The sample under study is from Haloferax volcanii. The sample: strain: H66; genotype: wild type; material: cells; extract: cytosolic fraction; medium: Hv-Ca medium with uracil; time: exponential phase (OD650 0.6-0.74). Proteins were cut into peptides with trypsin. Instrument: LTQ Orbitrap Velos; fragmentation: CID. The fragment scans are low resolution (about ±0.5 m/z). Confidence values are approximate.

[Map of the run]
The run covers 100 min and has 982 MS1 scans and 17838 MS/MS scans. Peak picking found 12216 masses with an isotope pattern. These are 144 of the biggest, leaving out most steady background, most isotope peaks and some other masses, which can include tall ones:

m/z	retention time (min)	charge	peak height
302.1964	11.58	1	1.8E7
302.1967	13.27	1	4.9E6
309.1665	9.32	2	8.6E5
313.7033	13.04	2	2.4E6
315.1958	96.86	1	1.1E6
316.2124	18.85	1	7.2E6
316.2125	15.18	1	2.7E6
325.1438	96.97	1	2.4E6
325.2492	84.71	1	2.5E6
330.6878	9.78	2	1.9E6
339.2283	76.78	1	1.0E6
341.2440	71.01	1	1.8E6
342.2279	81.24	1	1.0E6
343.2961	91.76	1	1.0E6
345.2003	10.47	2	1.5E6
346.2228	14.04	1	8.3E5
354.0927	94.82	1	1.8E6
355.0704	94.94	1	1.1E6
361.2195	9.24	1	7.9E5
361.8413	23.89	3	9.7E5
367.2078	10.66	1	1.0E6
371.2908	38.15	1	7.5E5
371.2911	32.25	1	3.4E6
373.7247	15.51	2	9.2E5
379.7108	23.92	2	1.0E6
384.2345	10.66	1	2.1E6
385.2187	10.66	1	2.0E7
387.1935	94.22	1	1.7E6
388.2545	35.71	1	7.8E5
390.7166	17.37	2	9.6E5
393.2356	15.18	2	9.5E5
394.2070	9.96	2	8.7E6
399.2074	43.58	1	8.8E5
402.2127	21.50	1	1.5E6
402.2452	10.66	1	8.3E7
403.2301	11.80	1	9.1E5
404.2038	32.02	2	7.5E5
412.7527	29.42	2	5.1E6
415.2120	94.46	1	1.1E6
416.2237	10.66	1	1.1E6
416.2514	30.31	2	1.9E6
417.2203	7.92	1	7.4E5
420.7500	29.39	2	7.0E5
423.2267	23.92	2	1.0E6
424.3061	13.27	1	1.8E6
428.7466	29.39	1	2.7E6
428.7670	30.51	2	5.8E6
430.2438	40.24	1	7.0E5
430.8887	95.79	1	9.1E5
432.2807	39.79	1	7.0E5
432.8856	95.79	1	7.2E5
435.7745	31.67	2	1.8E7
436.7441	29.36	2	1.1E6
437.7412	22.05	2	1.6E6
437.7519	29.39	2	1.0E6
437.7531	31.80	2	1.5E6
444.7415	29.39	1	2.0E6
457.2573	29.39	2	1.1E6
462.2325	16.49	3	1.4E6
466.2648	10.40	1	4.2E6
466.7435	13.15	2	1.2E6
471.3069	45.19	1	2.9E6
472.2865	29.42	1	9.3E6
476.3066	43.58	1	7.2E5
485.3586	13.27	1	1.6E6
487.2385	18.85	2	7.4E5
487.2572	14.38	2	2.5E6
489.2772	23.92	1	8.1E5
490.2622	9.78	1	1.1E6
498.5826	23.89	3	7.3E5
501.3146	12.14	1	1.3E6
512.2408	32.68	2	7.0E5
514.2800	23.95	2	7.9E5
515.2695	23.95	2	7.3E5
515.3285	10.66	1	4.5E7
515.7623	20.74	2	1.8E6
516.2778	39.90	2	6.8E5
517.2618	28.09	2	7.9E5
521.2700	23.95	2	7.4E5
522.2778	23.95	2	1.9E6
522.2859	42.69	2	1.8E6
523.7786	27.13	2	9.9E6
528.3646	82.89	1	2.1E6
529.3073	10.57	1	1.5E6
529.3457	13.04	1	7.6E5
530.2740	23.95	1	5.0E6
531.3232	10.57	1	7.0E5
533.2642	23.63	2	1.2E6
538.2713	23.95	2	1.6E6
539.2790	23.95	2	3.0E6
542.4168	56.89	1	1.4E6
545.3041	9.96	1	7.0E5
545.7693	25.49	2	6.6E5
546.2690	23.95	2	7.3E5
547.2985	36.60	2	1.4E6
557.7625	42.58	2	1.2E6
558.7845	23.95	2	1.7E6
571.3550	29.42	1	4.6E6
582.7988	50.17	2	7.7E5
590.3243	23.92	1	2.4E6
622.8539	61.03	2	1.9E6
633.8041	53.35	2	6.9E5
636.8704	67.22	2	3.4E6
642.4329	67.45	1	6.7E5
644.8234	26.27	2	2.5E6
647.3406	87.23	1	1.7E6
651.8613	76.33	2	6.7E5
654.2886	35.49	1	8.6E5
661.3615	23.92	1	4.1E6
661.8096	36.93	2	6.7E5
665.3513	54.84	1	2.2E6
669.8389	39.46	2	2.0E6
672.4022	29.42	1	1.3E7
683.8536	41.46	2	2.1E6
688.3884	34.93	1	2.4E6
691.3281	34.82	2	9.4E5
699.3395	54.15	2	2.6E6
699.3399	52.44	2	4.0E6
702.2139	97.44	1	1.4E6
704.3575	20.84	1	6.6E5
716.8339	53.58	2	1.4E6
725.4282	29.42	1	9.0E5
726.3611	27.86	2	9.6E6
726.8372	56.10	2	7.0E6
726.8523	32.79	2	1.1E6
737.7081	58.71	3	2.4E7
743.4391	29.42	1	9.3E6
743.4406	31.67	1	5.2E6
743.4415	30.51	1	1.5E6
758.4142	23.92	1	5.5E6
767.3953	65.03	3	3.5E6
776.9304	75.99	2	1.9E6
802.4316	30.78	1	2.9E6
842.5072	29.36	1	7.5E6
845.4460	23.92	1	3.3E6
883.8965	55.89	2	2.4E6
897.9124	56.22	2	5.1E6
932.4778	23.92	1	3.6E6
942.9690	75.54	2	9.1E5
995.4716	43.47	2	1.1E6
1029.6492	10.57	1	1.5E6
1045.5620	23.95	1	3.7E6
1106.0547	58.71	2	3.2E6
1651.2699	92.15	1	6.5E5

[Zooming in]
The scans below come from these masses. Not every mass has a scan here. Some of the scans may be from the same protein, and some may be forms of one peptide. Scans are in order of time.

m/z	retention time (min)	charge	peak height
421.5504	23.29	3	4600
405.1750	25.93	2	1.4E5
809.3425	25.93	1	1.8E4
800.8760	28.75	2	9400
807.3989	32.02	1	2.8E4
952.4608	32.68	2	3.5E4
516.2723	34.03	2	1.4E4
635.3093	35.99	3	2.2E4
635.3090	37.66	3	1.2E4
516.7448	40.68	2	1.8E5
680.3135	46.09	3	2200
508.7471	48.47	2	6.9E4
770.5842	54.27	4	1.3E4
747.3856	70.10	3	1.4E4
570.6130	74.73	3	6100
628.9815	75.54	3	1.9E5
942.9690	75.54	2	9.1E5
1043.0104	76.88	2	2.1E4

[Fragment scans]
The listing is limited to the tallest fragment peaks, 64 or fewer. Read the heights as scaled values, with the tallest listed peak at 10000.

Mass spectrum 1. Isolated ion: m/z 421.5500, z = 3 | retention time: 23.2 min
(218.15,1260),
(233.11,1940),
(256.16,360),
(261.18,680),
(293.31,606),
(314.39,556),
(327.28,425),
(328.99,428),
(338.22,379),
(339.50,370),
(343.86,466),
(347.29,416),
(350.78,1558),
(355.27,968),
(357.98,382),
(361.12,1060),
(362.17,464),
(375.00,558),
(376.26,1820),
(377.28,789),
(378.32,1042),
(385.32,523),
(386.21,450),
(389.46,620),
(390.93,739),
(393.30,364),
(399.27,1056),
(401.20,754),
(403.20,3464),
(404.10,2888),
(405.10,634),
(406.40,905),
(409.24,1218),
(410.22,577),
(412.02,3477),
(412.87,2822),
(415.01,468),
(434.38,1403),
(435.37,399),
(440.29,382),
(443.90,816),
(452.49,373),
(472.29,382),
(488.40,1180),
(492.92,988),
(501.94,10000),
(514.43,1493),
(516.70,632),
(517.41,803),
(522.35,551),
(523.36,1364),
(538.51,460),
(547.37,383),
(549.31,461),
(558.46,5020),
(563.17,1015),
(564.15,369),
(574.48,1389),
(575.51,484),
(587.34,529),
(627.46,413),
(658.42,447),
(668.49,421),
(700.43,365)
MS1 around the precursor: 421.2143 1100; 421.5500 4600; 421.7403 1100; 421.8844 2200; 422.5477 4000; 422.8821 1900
Proposed peptide: FLRPADESEAK
Match probability: 0.99
Other possibilities: none
From: SCO family protein (JK351_00670, A0A8T5CHB2)
Assigned peaks: 501.94 = y9 2+, 558.46 = y10 2+, 233.11 = a2, 350.78 = b6 2+, 514.43 = b4, 434.38 = y4, 523.36 = b9 2+, 218.15 = y2, 399.27 = b3-H2O, 563.17 = y5, 492.92 = y9-H2O 2+, 406.40 = b7-H2O 2+, 261.18 = b2, 347.29 = y3, 435.37 = y4 13C, 564.15 = y5 13C, 700.43 = b6

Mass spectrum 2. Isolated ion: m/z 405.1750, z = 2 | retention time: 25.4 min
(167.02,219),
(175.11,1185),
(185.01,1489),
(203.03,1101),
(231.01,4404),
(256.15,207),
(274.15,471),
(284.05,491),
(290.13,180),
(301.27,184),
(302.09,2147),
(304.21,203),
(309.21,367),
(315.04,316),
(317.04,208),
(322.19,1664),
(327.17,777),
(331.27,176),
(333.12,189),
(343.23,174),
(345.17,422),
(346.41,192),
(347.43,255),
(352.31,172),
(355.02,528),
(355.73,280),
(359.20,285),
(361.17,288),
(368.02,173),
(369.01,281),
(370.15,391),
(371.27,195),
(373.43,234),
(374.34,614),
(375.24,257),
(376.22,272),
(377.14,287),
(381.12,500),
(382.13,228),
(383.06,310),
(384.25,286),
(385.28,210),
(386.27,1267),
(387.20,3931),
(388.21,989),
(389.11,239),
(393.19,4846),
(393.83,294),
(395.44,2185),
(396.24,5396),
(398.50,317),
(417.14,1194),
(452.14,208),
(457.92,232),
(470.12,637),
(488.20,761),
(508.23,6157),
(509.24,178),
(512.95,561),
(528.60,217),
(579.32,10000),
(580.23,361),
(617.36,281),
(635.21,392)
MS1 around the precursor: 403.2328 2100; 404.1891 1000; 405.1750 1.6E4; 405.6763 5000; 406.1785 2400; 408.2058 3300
Proposed peptide: DDADAFR
Match probability: 0.99
Other possibilities: none
From: SCO family protein (JK351_00670, A0A8T5CHB2)
Assigned peaks: 579.32 = y5, 508.23 = y4, 396.24 = p-H2O 2+, 393.19 = y3, 231.01 = b2, 302.09 = b3, 322.19 = y2, 417.14 = b4, 175.11 = y1, 203.03 = a2, 488.20 = b5, 470.12 = b5-H2O, 284.05 = b3-H2O, 274.15 = a3, 635.21 = b6, 580.23 = y5 13C, 376.22 = y3-NH3, 304.21 = y2-H2O, 509.24 = y4 13C

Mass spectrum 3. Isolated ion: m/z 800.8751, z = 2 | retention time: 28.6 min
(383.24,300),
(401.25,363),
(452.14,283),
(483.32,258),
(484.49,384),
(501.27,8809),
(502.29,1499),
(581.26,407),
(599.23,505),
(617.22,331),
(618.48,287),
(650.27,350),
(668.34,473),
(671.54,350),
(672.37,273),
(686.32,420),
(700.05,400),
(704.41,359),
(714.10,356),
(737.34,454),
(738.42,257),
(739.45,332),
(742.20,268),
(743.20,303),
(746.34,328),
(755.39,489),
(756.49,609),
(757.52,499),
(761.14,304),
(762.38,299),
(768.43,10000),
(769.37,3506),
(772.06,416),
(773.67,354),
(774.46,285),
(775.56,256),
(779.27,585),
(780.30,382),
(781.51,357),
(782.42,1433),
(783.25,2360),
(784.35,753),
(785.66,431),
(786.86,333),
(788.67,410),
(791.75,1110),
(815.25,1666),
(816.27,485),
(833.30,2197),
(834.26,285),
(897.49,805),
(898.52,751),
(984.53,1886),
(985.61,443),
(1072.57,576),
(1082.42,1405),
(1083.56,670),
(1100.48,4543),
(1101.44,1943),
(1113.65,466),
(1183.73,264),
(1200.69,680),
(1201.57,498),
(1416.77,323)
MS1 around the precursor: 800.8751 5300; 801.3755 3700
Proposed peptide: PSSESESEPGIPTAGR
Match probability: 0.99
Other possibilities: none
From: CbtA family protein (G3A49_06865, A0A6C0URR0)
Assigned peaks: 768.43 = y8, 501.27 = y5, 1100.48 = b11, 769.37 = y8 13C, 833.30 = b8, 1101.44 = b11 13C, 984.53 = y10, 815.25 = b8-H2O, 502.29 = y5 13C, 1082.42 = b11-H2O, 791.75 = p-H2O 2+, 897.49 = y9, 1200.69 = y12, 1083.56 = b11-H2O 13C, 599.23 = b6-H2O, 1201.57 = y12 13C, 816.27 = b8-H2O 13C, 1113.65 = y11, 985.61 = y10 13C, 686.32 = b7-H2O, 401.25 = b4, 704.41 = b7, 617.22 = b6, 1416.77 = y14, 383.24 = b4-H2O, 834.26 = b8 13C, 483.32 = y5-H2O

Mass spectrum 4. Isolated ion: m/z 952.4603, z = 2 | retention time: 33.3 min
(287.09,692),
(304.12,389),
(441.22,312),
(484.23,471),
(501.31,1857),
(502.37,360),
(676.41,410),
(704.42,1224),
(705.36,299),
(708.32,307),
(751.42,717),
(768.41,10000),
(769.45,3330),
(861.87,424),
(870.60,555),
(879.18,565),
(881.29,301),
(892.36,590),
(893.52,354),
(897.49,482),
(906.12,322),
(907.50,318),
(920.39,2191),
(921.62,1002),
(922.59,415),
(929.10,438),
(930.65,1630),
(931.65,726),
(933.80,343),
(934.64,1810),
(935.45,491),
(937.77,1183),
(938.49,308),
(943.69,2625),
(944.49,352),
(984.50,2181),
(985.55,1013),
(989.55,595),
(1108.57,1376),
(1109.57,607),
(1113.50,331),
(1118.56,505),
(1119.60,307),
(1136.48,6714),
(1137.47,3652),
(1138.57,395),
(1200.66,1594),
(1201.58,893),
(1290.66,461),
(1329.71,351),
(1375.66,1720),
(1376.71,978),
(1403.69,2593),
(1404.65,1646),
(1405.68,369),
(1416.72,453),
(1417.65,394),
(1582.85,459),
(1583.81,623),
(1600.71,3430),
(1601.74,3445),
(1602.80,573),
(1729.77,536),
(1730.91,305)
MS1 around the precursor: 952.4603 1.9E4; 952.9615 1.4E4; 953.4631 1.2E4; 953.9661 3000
Compared with scan 3, this peptide measures about 303.17 Da heavier. Recurring here: scan 3's y5, y8, y9, y10, y11, y12 and y14. Moved by the same mass: that scan's b4 to 704.42 (b6 here), b6 to 920.39 (b8 here), b8 to 1136.48 (b10 here), b11 to 1403.69 (b13 here).
Proposed peptide: FRPSSESESEPGIPTAGR
Match probability: 0.99
Other possibilities: none
From: CbtA family protein (G3A49_06865, A0A6C0URR0)
Assigned peaks: 768.41 = y8, 1136.48 = b10, 1137.47 = b10 13C, 1600.71 = y16, 769.45 = y8 13C, 943.69 = p-H2O 2+, 1403.69 = b13, 920.39 = b8, 984.50 = y10, 501.31 = y5, 1375.66 = a13, 1404.65 = b13 13C, 1200.66 = y12, 1108.57 = a10, 704.42 = b6, 985.55 = y10 13C, 1201.58 = y12 13C, 751.42 = y8-NH3, 287.09 = b2-NH3, 989.55 = b9-H2O, 892.36 = a8, 1729.77 = b17, 1118.56 = b10-H2O, 897.49 = y9, 484.23 = y5-NH3, 1290.66 = b12, 1582.85 = y16-H2O, 1416.72 = y14, 676.41 = a6, 1417.65 = y14 13C, 304.12 = b2, 502.37 = y5 13C, 1329.71 = y13, 1113.50 = y11, 1730.91 = b17 13C, 705.36 = b6 13C

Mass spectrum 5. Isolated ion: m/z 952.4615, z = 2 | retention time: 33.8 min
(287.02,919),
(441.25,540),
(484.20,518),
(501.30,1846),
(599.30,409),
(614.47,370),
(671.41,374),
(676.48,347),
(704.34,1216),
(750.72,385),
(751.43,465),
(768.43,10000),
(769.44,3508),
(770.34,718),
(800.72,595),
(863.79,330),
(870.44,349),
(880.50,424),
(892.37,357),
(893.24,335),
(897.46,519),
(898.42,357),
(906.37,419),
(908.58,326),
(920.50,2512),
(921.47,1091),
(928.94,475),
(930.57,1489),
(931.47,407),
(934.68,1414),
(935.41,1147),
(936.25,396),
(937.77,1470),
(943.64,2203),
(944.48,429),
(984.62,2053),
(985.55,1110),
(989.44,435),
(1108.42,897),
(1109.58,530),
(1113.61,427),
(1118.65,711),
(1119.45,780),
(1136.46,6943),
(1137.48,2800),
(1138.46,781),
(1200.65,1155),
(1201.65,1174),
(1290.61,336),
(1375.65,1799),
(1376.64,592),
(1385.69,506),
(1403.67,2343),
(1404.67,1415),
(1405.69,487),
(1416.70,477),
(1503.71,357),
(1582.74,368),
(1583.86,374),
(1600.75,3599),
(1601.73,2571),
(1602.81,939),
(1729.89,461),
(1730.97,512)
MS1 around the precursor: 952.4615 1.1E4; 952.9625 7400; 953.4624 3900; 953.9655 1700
The same precursor as scan 4 and at about the same time. Shared peaks include that scan's y5, y8, y9, y10, y11, y12, y14 and y16.
Proposed peptide: FRPSSESESEPGIPTAGR
Match probability: 0.99
Other possibilities: none
From: CbtA family protein (G3A49_06865, A0A6C0URR0)
Assigned peaks: 768.43 = y8, 1136.46 = b10, 1600.75 = y16, 769.44 = y8 13C, 1137.48 = b10 13C, 920.50 = b8, 1403.67 = b13, 943.64 = p-H2O 2+, 984.62 = y10, 501.30 = y5, 1375.65 = a13, 1404.67 = b13 13C, 704.34 = b6, 1200.65 = y12, 985.55 = y10 13C, 921.47 = b8 13C, 287.02 = b2-NH3, 1108.42 = a10, 1119.45 = b10-NH3, 897.46 = y9, 1730.97 = b17 13C, 1385.69 = b13-H2O, 1416.70 = y14, 751.43 = y8-NH3, 1729.89 = b17, 989.44 = b9-H2O, 1113.61 = y11, 880.50 = y9-NH3, 671.41 = y7, 1583.86 = y16-H2O 13C, 614.47 = y6, 1582.74 = y16-H2O, 898.42 = y9 13C, 1503.71 = y15, 892.37 = a8, 676.48 = a6, 1290.61 = b12

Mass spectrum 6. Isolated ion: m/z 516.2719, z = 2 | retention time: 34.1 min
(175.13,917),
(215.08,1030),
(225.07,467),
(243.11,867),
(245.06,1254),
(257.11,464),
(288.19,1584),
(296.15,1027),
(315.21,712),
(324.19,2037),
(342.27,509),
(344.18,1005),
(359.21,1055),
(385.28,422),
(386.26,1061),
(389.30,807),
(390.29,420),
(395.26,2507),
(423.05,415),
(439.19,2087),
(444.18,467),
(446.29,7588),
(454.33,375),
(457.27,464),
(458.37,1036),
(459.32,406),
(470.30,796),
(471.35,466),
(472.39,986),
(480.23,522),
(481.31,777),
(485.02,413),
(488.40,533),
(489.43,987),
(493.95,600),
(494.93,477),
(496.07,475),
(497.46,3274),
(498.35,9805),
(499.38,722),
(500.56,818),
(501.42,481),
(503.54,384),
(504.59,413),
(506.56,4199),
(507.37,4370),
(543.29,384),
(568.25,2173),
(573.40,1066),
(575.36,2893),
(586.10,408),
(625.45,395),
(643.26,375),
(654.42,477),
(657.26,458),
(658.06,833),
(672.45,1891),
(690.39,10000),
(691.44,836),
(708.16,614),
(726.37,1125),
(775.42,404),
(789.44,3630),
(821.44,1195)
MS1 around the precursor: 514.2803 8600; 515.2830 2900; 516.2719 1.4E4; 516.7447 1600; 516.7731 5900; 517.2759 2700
Proposed peptide: ELVDEGTIR
Match probability: 0.99
Other possibilities: none
From: Large ribosomal subunit protein eL19 (rpl19e, A0A558FWF3)
Assigned peaks: 690.39 = y6, 446.29 = y4, 507.37 = p-H2O 2+, 789.44 = y7, 575.36 = y5, 395.26 = y7 2+, 568.25 = b5-H2O, 439.19 = b4-H2O, 324.19 = b3-H2O, 288.19 = y2, 726.37 = b7-H2O, 215.08 = a2, 175.13 = y1, 243.11 = b2, 691.44 = y6 13C, 389.30 = y3, 342.27 = b3, 225.07 = b2-H2O, 457.27 = b4, 643.26 = b6

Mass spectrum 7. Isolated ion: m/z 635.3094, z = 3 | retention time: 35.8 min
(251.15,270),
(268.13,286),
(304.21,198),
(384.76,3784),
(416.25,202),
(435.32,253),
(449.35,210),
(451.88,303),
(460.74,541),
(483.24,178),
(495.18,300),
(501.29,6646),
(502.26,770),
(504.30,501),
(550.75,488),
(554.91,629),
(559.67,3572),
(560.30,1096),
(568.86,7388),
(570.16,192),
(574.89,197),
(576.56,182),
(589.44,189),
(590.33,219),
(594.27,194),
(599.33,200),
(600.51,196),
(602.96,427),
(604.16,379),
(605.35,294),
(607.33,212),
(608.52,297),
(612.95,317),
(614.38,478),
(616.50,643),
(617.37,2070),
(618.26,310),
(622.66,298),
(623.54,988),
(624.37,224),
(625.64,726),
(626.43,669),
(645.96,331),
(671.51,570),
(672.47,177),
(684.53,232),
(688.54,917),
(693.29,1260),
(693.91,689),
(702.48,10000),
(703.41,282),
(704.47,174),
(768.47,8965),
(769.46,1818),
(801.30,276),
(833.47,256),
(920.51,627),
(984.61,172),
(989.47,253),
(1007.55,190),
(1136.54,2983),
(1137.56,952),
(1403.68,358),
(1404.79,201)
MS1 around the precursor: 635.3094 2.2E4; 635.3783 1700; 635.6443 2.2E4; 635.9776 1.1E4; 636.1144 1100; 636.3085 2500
Same neutral mass as scan 4, at another charge, but 2 min later. Recurring here: that scan's b2, b8, b10, b13, y5, y8 and y10.
Proposed peptide: FRPSSESESEPGIPTAGR
Match probability: 0.99
Other possibilities: none
From: CbtA family protein (G3A49_06865, A0A6C0URR0)
Assigned peaks: 702.48 = b13 2+, 768.47 = y8, 568.86 = b10 2+, 501.29 = y5, 384.76 = y8 2+, 559.67 = b10-H2O 2+, 1136.54 = b10, 617.37 = b11 2+, 769.46 = y8 13C, 693.29 = b13-H2O 2+, 1137.56 = b10 13C, 502.26 = y5 13C, 920.51 = b8, 671.51 = y7, 460.74 = b8 2+, 504.30 = b9 2+, 614.38 = y6, 1403.68 = b13, 645.96 = b12 2+, 251.15 = y5 2+, 989.47 = b9-H2O, 449.35 = y9 2+, 1404.79 = b13 13C, 304.21 = b2, 1007.55 = b9, 672.47 = y7 13C, 984.61 = y10

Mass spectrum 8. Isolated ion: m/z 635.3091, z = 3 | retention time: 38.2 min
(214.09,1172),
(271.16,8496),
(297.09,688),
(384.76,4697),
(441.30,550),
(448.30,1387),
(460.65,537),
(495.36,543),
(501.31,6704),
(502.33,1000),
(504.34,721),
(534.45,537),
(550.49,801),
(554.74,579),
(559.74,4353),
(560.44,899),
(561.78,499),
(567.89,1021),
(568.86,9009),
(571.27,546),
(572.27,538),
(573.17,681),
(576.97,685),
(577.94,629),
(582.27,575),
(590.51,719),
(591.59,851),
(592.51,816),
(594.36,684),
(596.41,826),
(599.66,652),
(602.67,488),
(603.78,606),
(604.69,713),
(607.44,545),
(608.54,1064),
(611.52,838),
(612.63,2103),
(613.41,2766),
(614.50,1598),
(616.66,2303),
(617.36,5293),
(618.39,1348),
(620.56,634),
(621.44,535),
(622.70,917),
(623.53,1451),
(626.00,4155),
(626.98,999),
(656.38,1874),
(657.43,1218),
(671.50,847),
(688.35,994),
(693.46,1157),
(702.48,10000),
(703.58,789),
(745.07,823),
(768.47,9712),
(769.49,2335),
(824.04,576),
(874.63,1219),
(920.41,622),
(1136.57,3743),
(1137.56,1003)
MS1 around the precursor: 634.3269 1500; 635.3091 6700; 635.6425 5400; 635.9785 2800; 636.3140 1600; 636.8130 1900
Same neutral mass as scan 4, at another charge, but 5 min later. Shared peaks include that scan's b8, b10, y5 and y8.
Proposed peptide: FRPSSESESEPGIPTAGR
Match probability: 0.90
Other possibilities: none
From: CbtA family protein (G3A49_06865, A0A6C0URR0)
Assigned peaks: 702.48 = b13 2+, 768.47 = y8, 568.86 = b10 2+, 501.31 = y5, 617.36 = b11 2+, 384.76 = y8 2+, 559.74 = b10-H2O 2+, 1136.57 = b10, 769.49 = y8 13C, 656.38 = y13-H2O 2+, 214.09 = y2-H2O, 693.46 = b13-H2O 2+, 608.54 = b11-H2O 2+, 1137.56 = b10 13C, 502.33 = y5 13C, 671.50 = y7, 596.41 = y6-H2O, 504.34 = b9 2+, 920.41 = b8, 495.36 = b9-H2O 2+

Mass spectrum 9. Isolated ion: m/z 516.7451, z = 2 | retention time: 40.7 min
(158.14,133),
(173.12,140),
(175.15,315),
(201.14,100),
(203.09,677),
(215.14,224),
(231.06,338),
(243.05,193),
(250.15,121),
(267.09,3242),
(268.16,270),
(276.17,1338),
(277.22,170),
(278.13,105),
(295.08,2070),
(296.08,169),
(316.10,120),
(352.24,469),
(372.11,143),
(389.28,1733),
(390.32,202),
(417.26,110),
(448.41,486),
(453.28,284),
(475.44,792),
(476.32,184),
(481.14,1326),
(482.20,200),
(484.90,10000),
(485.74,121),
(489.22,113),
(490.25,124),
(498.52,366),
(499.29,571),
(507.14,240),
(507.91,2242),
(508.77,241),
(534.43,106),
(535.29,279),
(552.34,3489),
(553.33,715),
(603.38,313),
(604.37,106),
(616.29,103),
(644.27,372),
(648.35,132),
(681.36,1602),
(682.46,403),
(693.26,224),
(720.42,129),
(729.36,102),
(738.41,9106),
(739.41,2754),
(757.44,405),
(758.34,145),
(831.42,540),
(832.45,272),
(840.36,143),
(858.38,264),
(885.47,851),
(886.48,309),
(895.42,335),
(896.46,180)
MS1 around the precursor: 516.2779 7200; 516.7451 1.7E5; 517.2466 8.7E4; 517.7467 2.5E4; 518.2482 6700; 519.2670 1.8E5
Proposed peptide: M[Oxidation]FGEYLTR
Match probability: 0.99
Other possibilities: none
From: CbtA family protein (G3A49_06865, A0A6C0URR0)
Assigned peaks: 738.41 = y6, 552.34 = y4, 267.09 = a2, 739.41 = y6 13C, 507.91 = p-H2O 2+, 295.08 = b2, 389.28 = y3, 681.36 = y5, 276.17 = y2, 481.14 = b4, 885.47 = y7, 553.33 = y4 13C, 352.24 = b3, 757.44 = b6, 682.46 = y5 13C, 644.27 = b5, 175.15 = y1, 886.48 = y7 13C, 453.28 = a4, 535.29 = y4-NH3, 858.38 = b7, 390.32 = y3 13C, 482.20 = b4 13C, 758.34 = b6 13C

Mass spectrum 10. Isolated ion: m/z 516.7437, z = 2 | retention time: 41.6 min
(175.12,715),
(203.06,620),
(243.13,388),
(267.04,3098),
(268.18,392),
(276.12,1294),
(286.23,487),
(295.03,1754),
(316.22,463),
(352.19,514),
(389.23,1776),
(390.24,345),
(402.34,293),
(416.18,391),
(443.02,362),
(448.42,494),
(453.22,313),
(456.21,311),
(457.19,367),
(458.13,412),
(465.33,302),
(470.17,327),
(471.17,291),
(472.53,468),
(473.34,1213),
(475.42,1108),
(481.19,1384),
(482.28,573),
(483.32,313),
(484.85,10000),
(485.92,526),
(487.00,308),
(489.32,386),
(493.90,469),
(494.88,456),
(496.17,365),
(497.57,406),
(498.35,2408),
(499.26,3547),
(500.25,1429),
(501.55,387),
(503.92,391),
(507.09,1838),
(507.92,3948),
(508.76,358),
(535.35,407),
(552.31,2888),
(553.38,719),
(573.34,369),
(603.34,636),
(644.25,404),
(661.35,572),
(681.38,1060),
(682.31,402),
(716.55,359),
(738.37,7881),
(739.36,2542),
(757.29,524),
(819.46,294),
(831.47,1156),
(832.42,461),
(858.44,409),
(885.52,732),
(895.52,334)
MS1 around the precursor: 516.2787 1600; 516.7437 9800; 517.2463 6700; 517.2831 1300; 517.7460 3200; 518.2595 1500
Same precursor as scan 9. The peaks in common include scan 9's b7, y1, y2, y3, y4, y5, y6 and y7.
Proposed peptide: M[Oxidation]FGEYLTR
Match probability: 0.99
Other possibilities: none
From: CbtA family protein (G3A49_06865, A0A6C0URR0)
Assigned peaks: 738.37 = y6, 507.92 = p-H2O 2+, 267.04 = a2, 552.31 = y4, 739.36 = y6 13C, 389.23 = y3, 295.03 = b2, 481.19 = b4, 276.12 = y2, 681.38 = y5, 885.52 = y7, 553.38 = y4 13C, 175.12 = y1, 482.28 = b4 13C, 757.29 = b6, 352.19 = b3, 858.44 = b7, 535.35 = y4-NH3, 644.25 = b5, 682.31 = y5 13C, 390.24 = y3 13C, 453.22 = a4

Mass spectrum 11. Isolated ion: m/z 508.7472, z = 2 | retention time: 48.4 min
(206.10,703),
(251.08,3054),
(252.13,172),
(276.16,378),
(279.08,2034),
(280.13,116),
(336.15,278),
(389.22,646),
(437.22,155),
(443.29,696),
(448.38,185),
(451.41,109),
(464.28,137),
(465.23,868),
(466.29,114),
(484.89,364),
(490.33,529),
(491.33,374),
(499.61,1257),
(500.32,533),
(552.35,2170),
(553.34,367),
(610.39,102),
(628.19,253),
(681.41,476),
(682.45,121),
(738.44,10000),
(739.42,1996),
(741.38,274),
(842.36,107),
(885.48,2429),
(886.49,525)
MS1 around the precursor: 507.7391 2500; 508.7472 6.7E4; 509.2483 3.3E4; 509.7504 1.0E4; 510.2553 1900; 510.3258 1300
Compared with scan 10, the neutral mass is about 15.99 Da lighter. The peaks in common include that scan's y2, y3, y4, y5, y6 and y7. Moved by the same mass: scan 10's b2 to 279.08, b3 to 336.15, b4 to 465.23, b5 to 628.19, b6 to 741.38.
Proposed peptide: MFGEYLTR
Match probability: 0.99
Other possibilities: none
From: CbtA family protein (G3A49_06865, A0A6C0URR0)
Assigned peaks: 738.44 = y6, 251.08 = a2, 885.48 = y7, 552.35 = y4, 279.08 = b2, 739.42 = y6 13C, 499.61 = p-H2O 2+, 465.23 = b4, 443.29 = y7 2+, 389.22 = y3, 886.49 = y7 13C, 681.41 = y5, 276.16 = y2, 553.34 = y4 13C, 336.15 = b3, 741.38 = b6, 628.19 = b5, 682.45 = y5 13C, 466.29 = b4 13C, 842.36 = b7

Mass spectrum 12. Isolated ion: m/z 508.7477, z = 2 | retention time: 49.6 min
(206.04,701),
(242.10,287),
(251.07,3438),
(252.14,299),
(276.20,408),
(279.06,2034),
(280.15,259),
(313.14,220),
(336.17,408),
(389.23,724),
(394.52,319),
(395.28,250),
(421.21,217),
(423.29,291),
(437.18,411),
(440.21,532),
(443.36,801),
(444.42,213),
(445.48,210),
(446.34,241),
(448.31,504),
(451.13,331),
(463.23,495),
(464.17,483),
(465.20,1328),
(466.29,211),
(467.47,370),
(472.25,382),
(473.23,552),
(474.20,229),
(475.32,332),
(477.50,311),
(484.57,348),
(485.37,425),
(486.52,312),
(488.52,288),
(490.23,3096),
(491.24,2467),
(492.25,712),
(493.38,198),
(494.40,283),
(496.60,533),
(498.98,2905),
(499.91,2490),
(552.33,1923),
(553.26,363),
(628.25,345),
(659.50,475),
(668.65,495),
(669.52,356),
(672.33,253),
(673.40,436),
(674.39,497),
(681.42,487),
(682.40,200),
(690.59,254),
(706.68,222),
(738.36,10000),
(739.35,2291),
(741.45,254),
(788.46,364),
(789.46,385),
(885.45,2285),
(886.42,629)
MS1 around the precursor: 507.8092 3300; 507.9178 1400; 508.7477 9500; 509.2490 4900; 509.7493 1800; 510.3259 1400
Same precursor as scan 11. Shared peaks include that scan's b6, y2, y3, y4, y5, y6, y7 and y7 2+.
Proposed peptide: MFGEYLTR
Match probability: 0.99
Other possibilities: none
From: CbtA family protein (G3A49_06865, A0A6C0URR0)
Assigned peaks: 738.36 = y6, 251.07 = a2, 739.35 = y6 13C, 885.45 = y7, 279.06 = b2, 552.33 = y4, 465.20 = b4, 443.36 = y7 2+, 389.23 = y3, 886.42 = y7 13C, 681.42 = y5, 437.18 = a4, 276.20 = y2, 336.17 = b3, 553.26 = y4 13C, 628.25 = b5, 741.45 = b6, 466.29 = b4 13C, 682.40 = y5 13C

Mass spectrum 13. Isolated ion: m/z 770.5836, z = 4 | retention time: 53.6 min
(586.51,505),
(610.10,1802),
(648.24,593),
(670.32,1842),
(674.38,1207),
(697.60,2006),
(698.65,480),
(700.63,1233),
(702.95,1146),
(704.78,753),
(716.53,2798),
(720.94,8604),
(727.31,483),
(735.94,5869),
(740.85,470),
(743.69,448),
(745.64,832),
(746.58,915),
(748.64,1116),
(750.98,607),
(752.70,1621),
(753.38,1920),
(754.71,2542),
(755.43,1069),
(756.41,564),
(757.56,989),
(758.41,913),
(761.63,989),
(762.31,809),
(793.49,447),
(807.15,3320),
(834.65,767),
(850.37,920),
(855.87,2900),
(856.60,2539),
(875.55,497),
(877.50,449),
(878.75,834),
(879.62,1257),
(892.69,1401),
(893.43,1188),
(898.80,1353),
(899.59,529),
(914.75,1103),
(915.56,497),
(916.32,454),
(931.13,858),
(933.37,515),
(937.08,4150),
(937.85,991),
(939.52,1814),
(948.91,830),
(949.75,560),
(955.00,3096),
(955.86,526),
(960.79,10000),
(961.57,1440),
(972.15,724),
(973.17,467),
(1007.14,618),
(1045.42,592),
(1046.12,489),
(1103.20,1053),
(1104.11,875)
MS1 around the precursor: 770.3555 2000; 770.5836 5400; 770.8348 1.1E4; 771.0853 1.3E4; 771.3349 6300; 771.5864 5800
Proposed peptide: AEADQM[Oxidation]NVDM[Oxidation]DAGNWHFLRPADESEAK
Match probability: 0.99
Other possibilities: none
From: SCO family protein (JK351_00670, A0A8T5CHB2)
Assigned peaks: 960.79 = y25 3+, 735.94 = y19 3+, 937.08 = y24 3+, 807.15 = y21 3+, 955.00 = b25 3+, 914.75 = y16 2+, 1103.20 = y19 2+, 850.37 = y14 2+, 1045.42 = y18 2+, 875.55 = b8, 793.49 = y13 2+

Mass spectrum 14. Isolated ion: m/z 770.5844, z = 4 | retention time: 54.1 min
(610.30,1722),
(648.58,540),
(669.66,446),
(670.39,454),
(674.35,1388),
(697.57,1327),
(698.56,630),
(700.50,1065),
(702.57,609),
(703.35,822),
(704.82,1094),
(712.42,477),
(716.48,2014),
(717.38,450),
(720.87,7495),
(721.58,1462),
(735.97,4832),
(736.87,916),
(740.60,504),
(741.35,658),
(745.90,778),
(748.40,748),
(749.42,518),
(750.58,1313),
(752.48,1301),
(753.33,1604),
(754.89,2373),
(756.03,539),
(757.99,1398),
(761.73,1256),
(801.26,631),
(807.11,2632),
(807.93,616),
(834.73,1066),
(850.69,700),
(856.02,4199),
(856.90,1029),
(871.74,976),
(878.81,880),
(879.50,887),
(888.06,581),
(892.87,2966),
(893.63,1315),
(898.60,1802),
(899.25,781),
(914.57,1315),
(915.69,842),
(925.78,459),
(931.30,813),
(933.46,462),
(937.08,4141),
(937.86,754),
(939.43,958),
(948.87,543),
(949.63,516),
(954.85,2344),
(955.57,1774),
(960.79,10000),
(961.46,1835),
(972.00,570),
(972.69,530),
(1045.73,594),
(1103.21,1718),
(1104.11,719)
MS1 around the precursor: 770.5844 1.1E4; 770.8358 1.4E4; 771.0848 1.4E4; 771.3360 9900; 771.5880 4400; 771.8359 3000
The same precursor as scan 13 and at about the same time. The peaks in common include scan 13's y16 2+, y19 2+, y19 3+, y24 3+ and y25 3+.
Proposed peptide: AEADQM[Oxidation]NVDM[Oxidation]DAGNWHFLRPADESEAK
Match probability: 0.98
Other possibilities: none
From: SCO family protein (JK351_00670, A0A8T5CHB2)
Assigned peaks: 960.79 = y25 3+, 735.97 = y19 3+, 856.02 = y22 3+, 937.08 = y24 3+, 1103.21 = y19 2+, 914.57 = y16 2+, 700.50 = y12 2+, 878.81 = y15 2+, 972.00 = y17 2+

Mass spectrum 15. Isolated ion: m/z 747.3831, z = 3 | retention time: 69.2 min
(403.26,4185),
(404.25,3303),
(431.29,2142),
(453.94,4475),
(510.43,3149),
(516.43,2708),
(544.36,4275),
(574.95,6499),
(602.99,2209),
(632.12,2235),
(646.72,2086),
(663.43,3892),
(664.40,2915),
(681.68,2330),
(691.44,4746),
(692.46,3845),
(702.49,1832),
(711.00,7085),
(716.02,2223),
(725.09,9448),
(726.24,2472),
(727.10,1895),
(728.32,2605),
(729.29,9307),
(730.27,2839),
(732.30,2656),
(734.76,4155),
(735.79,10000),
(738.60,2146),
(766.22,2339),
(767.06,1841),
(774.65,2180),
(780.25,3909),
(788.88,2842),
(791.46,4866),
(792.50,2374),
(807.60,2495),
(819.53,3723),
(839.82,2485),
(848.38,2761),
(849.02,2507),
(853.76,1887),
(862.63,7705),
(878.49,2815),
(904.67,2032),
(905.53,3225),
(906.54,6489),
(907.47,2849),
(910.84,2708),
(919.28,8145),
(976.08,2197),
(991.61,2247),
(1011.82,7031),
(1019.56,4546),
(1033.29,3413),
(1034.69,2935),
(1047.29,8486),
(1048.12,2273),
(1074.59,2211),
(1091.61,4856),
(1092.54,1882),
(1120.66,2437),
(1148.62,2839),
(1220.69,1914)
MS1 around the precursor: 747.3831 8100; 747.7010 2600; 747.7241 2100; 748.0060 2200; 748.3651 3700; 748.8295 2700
Proposed peptide: none found

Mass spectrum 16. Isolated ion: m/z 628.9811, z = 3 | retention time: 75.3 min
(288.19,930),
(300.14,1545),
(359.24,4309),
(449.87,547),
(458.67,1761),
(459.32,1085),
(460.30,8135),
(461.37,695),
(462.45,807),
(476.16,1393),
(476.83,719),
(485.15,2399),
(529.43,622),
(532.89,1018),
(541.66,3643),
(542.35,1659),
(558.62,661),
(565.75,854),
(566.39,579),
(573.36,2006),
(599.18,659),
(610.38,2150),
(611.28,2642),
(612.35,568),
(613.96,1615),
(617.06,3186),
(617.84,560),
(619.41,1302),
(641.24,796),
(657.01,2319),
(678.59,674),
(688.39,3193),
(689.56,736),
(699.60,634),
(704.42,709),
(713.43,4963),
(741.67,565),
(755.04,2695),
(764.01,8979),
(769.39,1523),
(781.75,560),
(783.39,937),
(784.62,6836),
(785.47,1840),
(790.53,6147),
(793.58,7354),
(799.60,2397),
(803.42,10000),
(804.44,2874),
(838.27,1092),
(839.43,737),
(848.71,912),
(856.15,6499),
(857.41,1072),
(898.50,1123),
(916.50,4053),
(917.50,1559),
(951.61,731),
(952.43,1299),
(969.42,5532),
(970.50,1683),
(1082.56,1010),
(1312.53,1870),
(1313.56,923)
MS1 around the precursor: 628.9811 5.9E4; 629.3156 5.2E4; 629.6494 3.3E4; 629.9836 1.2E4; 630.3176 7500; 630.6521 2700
Proposed peptide: GNQPDEQSLIDDLTALR
Match probability: 0.99
Other possibilities: none
From: SCO family protein (JK351_00670, A0A8T5CHB2)
Assigned peaks: 803.42 = y7, 764.01 = b14 2+, 460.30 = y4, 793.58 = y14 2+, 856.15 = b16 2+, 790.53 = b15-H2O 2+, 969.42 = b9, 713.43 = b13 2+, 359.24 = y3, 916.50 = y8, 541.66 = b10 2+, 688.39 = y6, 804.44 = y7 13C, 755.04 = b14-H2O 2+, 485.15 = b9 2+, 799.60 = b15 2+, 657.01 = b12 2+, 573.36 = y5, 1312.53 = b12, 458.67 = y8 2+, 970.50 = b9 13C, 613.96 = y11-H2O 2+, 917.50 = y8 13C, 300.14 = b3, 769.39 = b7, 476.16 = b9-H2O 2+, 952.43 = b9-NH3, 898.50 = y8-H2O, 857.41 = y15 2+, 532.89 = b10-H2O 2+, 1082.56 = b10, 288.19 = y2, 1313.56 = b12 13C, 641.24 = b6, 689.56 = y6 13C, 704.42 = b13-H2O 2+, 461.37 = y4 13C, 678.59 = y12-H2O 2+, 599.18 = b11 2+, 449.87 = y8-H2O 2+

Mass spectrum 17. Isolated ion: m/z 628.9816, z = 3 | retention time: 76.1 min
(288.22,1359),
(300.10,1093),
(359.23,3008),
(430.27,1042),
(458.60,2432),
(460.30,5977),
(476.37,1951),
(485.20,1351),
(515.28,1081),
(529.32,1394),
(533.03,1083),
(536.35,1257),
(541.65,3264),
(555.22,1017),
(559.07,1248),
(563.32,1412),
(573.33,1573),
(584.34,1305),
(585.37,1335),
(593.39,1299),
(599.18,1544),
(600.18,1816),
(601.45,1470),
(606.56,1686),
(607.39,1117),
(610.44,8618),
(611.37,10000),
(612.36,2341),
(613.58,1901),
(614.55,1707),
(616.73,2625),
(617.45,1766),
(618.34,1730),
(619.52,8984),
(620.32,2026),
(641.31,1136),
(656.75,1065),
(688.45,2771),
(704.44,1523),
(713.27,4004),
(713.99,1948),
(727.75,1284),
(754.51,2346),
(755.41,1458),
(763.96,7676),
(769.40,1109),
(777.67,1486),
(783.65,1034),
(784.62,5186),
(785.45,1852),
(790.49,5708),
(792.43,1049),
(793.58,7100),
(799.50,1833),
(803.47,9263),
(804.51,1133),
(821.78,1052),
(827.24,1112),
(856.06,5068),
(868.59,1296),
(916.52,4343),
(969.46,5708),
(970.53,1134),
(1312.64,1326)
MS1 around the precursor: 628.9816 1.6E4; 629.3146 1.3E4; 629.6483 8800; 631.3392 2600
The same precursor as scan 16. Recurring here: scan 16's y2, y3, y4, y5, y6, y7, y8 and y14 2+.
Proposed peptide: GNQPDEQSLIDDLTALR
Match probability: 0.99
Other possibilities: none
From: SCO family protein (JK351_00670, A0A8T5CHB2)
Assigned peaks: 803.47 = y7, 763.96 = b14 2+, 793.58 = y14 2+, 460.30 = y4, 790.49 = b15-H2O 2+, 969.46 = b9, 856.06 = b16 2+, 916.52 = y8, 713.27 = b13 2+, 541.65 = b10 2+, 359.23 = y3, 688.45 = y6, 476.37 = b9-H2O 2+, 799.50 = b15 2+, 573.33 = y5, 704.44 = b13-H2O 2+, 288.22 = y2, 485.20 = b9 2+, 1312.64 = b12, 559.07 = y10 2+, 641.31 = b6, 970.53 = b9 13C, 804.51 = y7 13C, 769.40 = b7, 300.10 = b3, 515.28 = y9 2+, 656.75 = b12 2+

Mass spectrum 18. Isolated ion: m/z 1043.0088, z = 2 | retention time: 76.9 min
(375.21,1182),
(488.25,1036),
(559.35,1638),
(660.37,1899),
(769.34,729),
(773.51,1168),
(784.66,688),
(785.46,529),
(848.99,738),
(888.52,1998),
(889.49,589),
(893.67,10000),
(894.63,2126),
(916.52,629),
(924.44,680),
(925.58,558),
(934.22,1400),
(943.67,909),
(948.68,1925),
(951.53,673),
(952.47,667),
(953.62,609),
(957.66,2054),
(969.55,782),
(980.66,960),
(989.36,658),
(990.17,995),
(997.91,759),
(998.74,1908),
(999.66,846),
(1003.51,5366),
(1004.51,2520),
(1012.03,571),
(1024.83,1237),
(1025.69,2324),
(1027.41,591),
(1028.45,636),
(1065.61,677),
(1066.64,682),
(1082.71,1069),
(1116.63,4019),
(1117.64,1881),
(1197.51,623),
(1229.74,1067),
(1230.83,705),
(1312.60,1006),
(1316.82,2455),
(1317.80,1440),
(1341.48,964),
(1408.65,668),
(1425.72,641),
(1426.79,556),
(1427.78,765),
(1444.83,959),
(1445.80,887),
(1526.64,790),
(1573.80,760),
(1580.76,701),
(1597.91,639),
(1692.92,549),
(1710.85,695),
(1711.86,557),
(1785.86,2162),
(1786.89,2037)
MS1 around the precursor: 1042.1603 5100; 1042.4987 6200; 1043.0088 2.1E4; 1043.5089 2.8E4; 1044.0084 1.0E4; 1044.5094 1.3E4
Compared with scan 17, the neutral mass is about 200.08 Da heavier. The peaks in common include that scan's b7, b9 and b12. Moved by the same mass: that scan's y2 to 488.25 (y4 here), y3 to 559.35 (y5 here), y4 to 660.37 (y6 here), y5 to 773.51 (y7 here), y6 to 888.52 (y8 here).
Proposed peptide: GNQPDEQSLIDDLTALREA
Match probability: 0.99
Other possibilities: none
From: SCO family protein (JK351_00670, A0A8T5CHB2)
Assigned peaks: 893.67 = y16 2+, 1003.51 = y9, 1116.63 = y10, 1004.51 = y9 13C, 1316.82 = y12, 1785.86 = y16, 957.66 = y17 2+, 1786.89 = y16 13C, 888.52 = y8, 948.68 = y17-H2O 2+, 998.74 = b18 2+, 660.37 = y6, 1117.64 = y10 13C, 559.35 = y5, 1317.80 = y12 13C, 934.22 = b17 2+, 375.21 = y3, 773.51 = y7, 1229.74 = y11, 488.25 = y4, 1312.60 = b12, 1444.83 = y13, 1445.80 = y13 13C, 1526.64 = b14, 969.55 = b9, 1427.78 = y13-NH3, 1573.80 = y14, 769.34 = b7, 1230.83 = y11 13C, 1580.76 = b15-NH3, 1710.85 = b16, 1065.61 = b10-NH3, 951.53 = b9-H2O, 1408.65 = b13-NH3, 1425.72 = b13, 1597.91 = b15, 1197.51 = b11, 889.49 = y8 13C, 1711.86 = b16 13C, 1692.92 = b16-H2O

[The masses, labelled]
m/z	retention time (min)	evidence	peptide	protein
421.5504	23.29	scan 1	FLRPADESEAK	SCO family protein (A0A8T5CHB2)
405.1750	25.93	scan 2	DDADAFR	SCO family protein (A0A8T5CHB2)
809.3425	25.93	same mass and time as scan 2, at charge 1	DDADAFR	SCO family protein (A0A8T5CHB2)
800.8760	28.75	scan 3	PSSESESEPGIPTAGR	CbtA family protein (A0A6C0URR0)
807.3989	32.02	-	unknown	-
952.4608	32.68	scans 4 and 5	FRPSSESESEPGIPTAGR	CbtA family protein (A0A6C0URR0)
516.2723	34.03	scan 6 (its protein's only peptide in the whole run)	ELVDEGTIR	rpl19e (rests on one peptide)
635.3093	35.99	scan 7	FRPSSESESEPGIPTAGR	CbtA family protein (A0A6C0URR0)
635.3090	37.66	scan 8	FRPSSESESEPGIPTAGR	CbtA family protein (A0A6C0URR0)
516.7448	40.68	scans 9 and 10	M[Oxidation]FGEYLTR	CbtA family protein (A0A6C0URR0)
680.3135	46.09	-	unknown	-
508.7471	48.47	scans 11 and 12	MFGEYLTR	CbtA family protein (A0A6C0URR0)
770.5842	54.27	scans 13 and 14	AEADQM[Oxidation]NVDM[Oxidation]DAGNWHFLRPADESEAK	SCO family protein (A0A8T5CHB2)
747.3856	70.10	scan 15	unknown	-
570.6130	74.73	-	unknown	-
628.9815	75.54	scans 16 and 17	GNQPDEQSLIDDLTALR	SCO family protein (A0A8T5CHB2)
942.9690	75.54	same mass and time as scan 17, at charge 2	GNQPDEQSLIDDLTALR	SCO family protein (A0A8T5CHB2)
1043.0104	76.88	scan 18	GNQPDEQSLIDDLTALREA	SCO family protein (A0A8T5CHB2)

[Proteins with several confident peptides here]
- Scans 1, 2, 13, 14, 16, 17 and 18: 5 peptides of SCO family protein (JK351_00670, A0A8T5CHB2). These scans cover residues 127-160 and 205-223 of its 223 residues.
- Scans 3, 4, 5, 7, 8, 9, 10, 11 and 12: 3 peptides of CbtA family protein (G3A49_06865, A0A6C0URR0). These scans cover residues 1-8 and 254-271 of its 278 residues.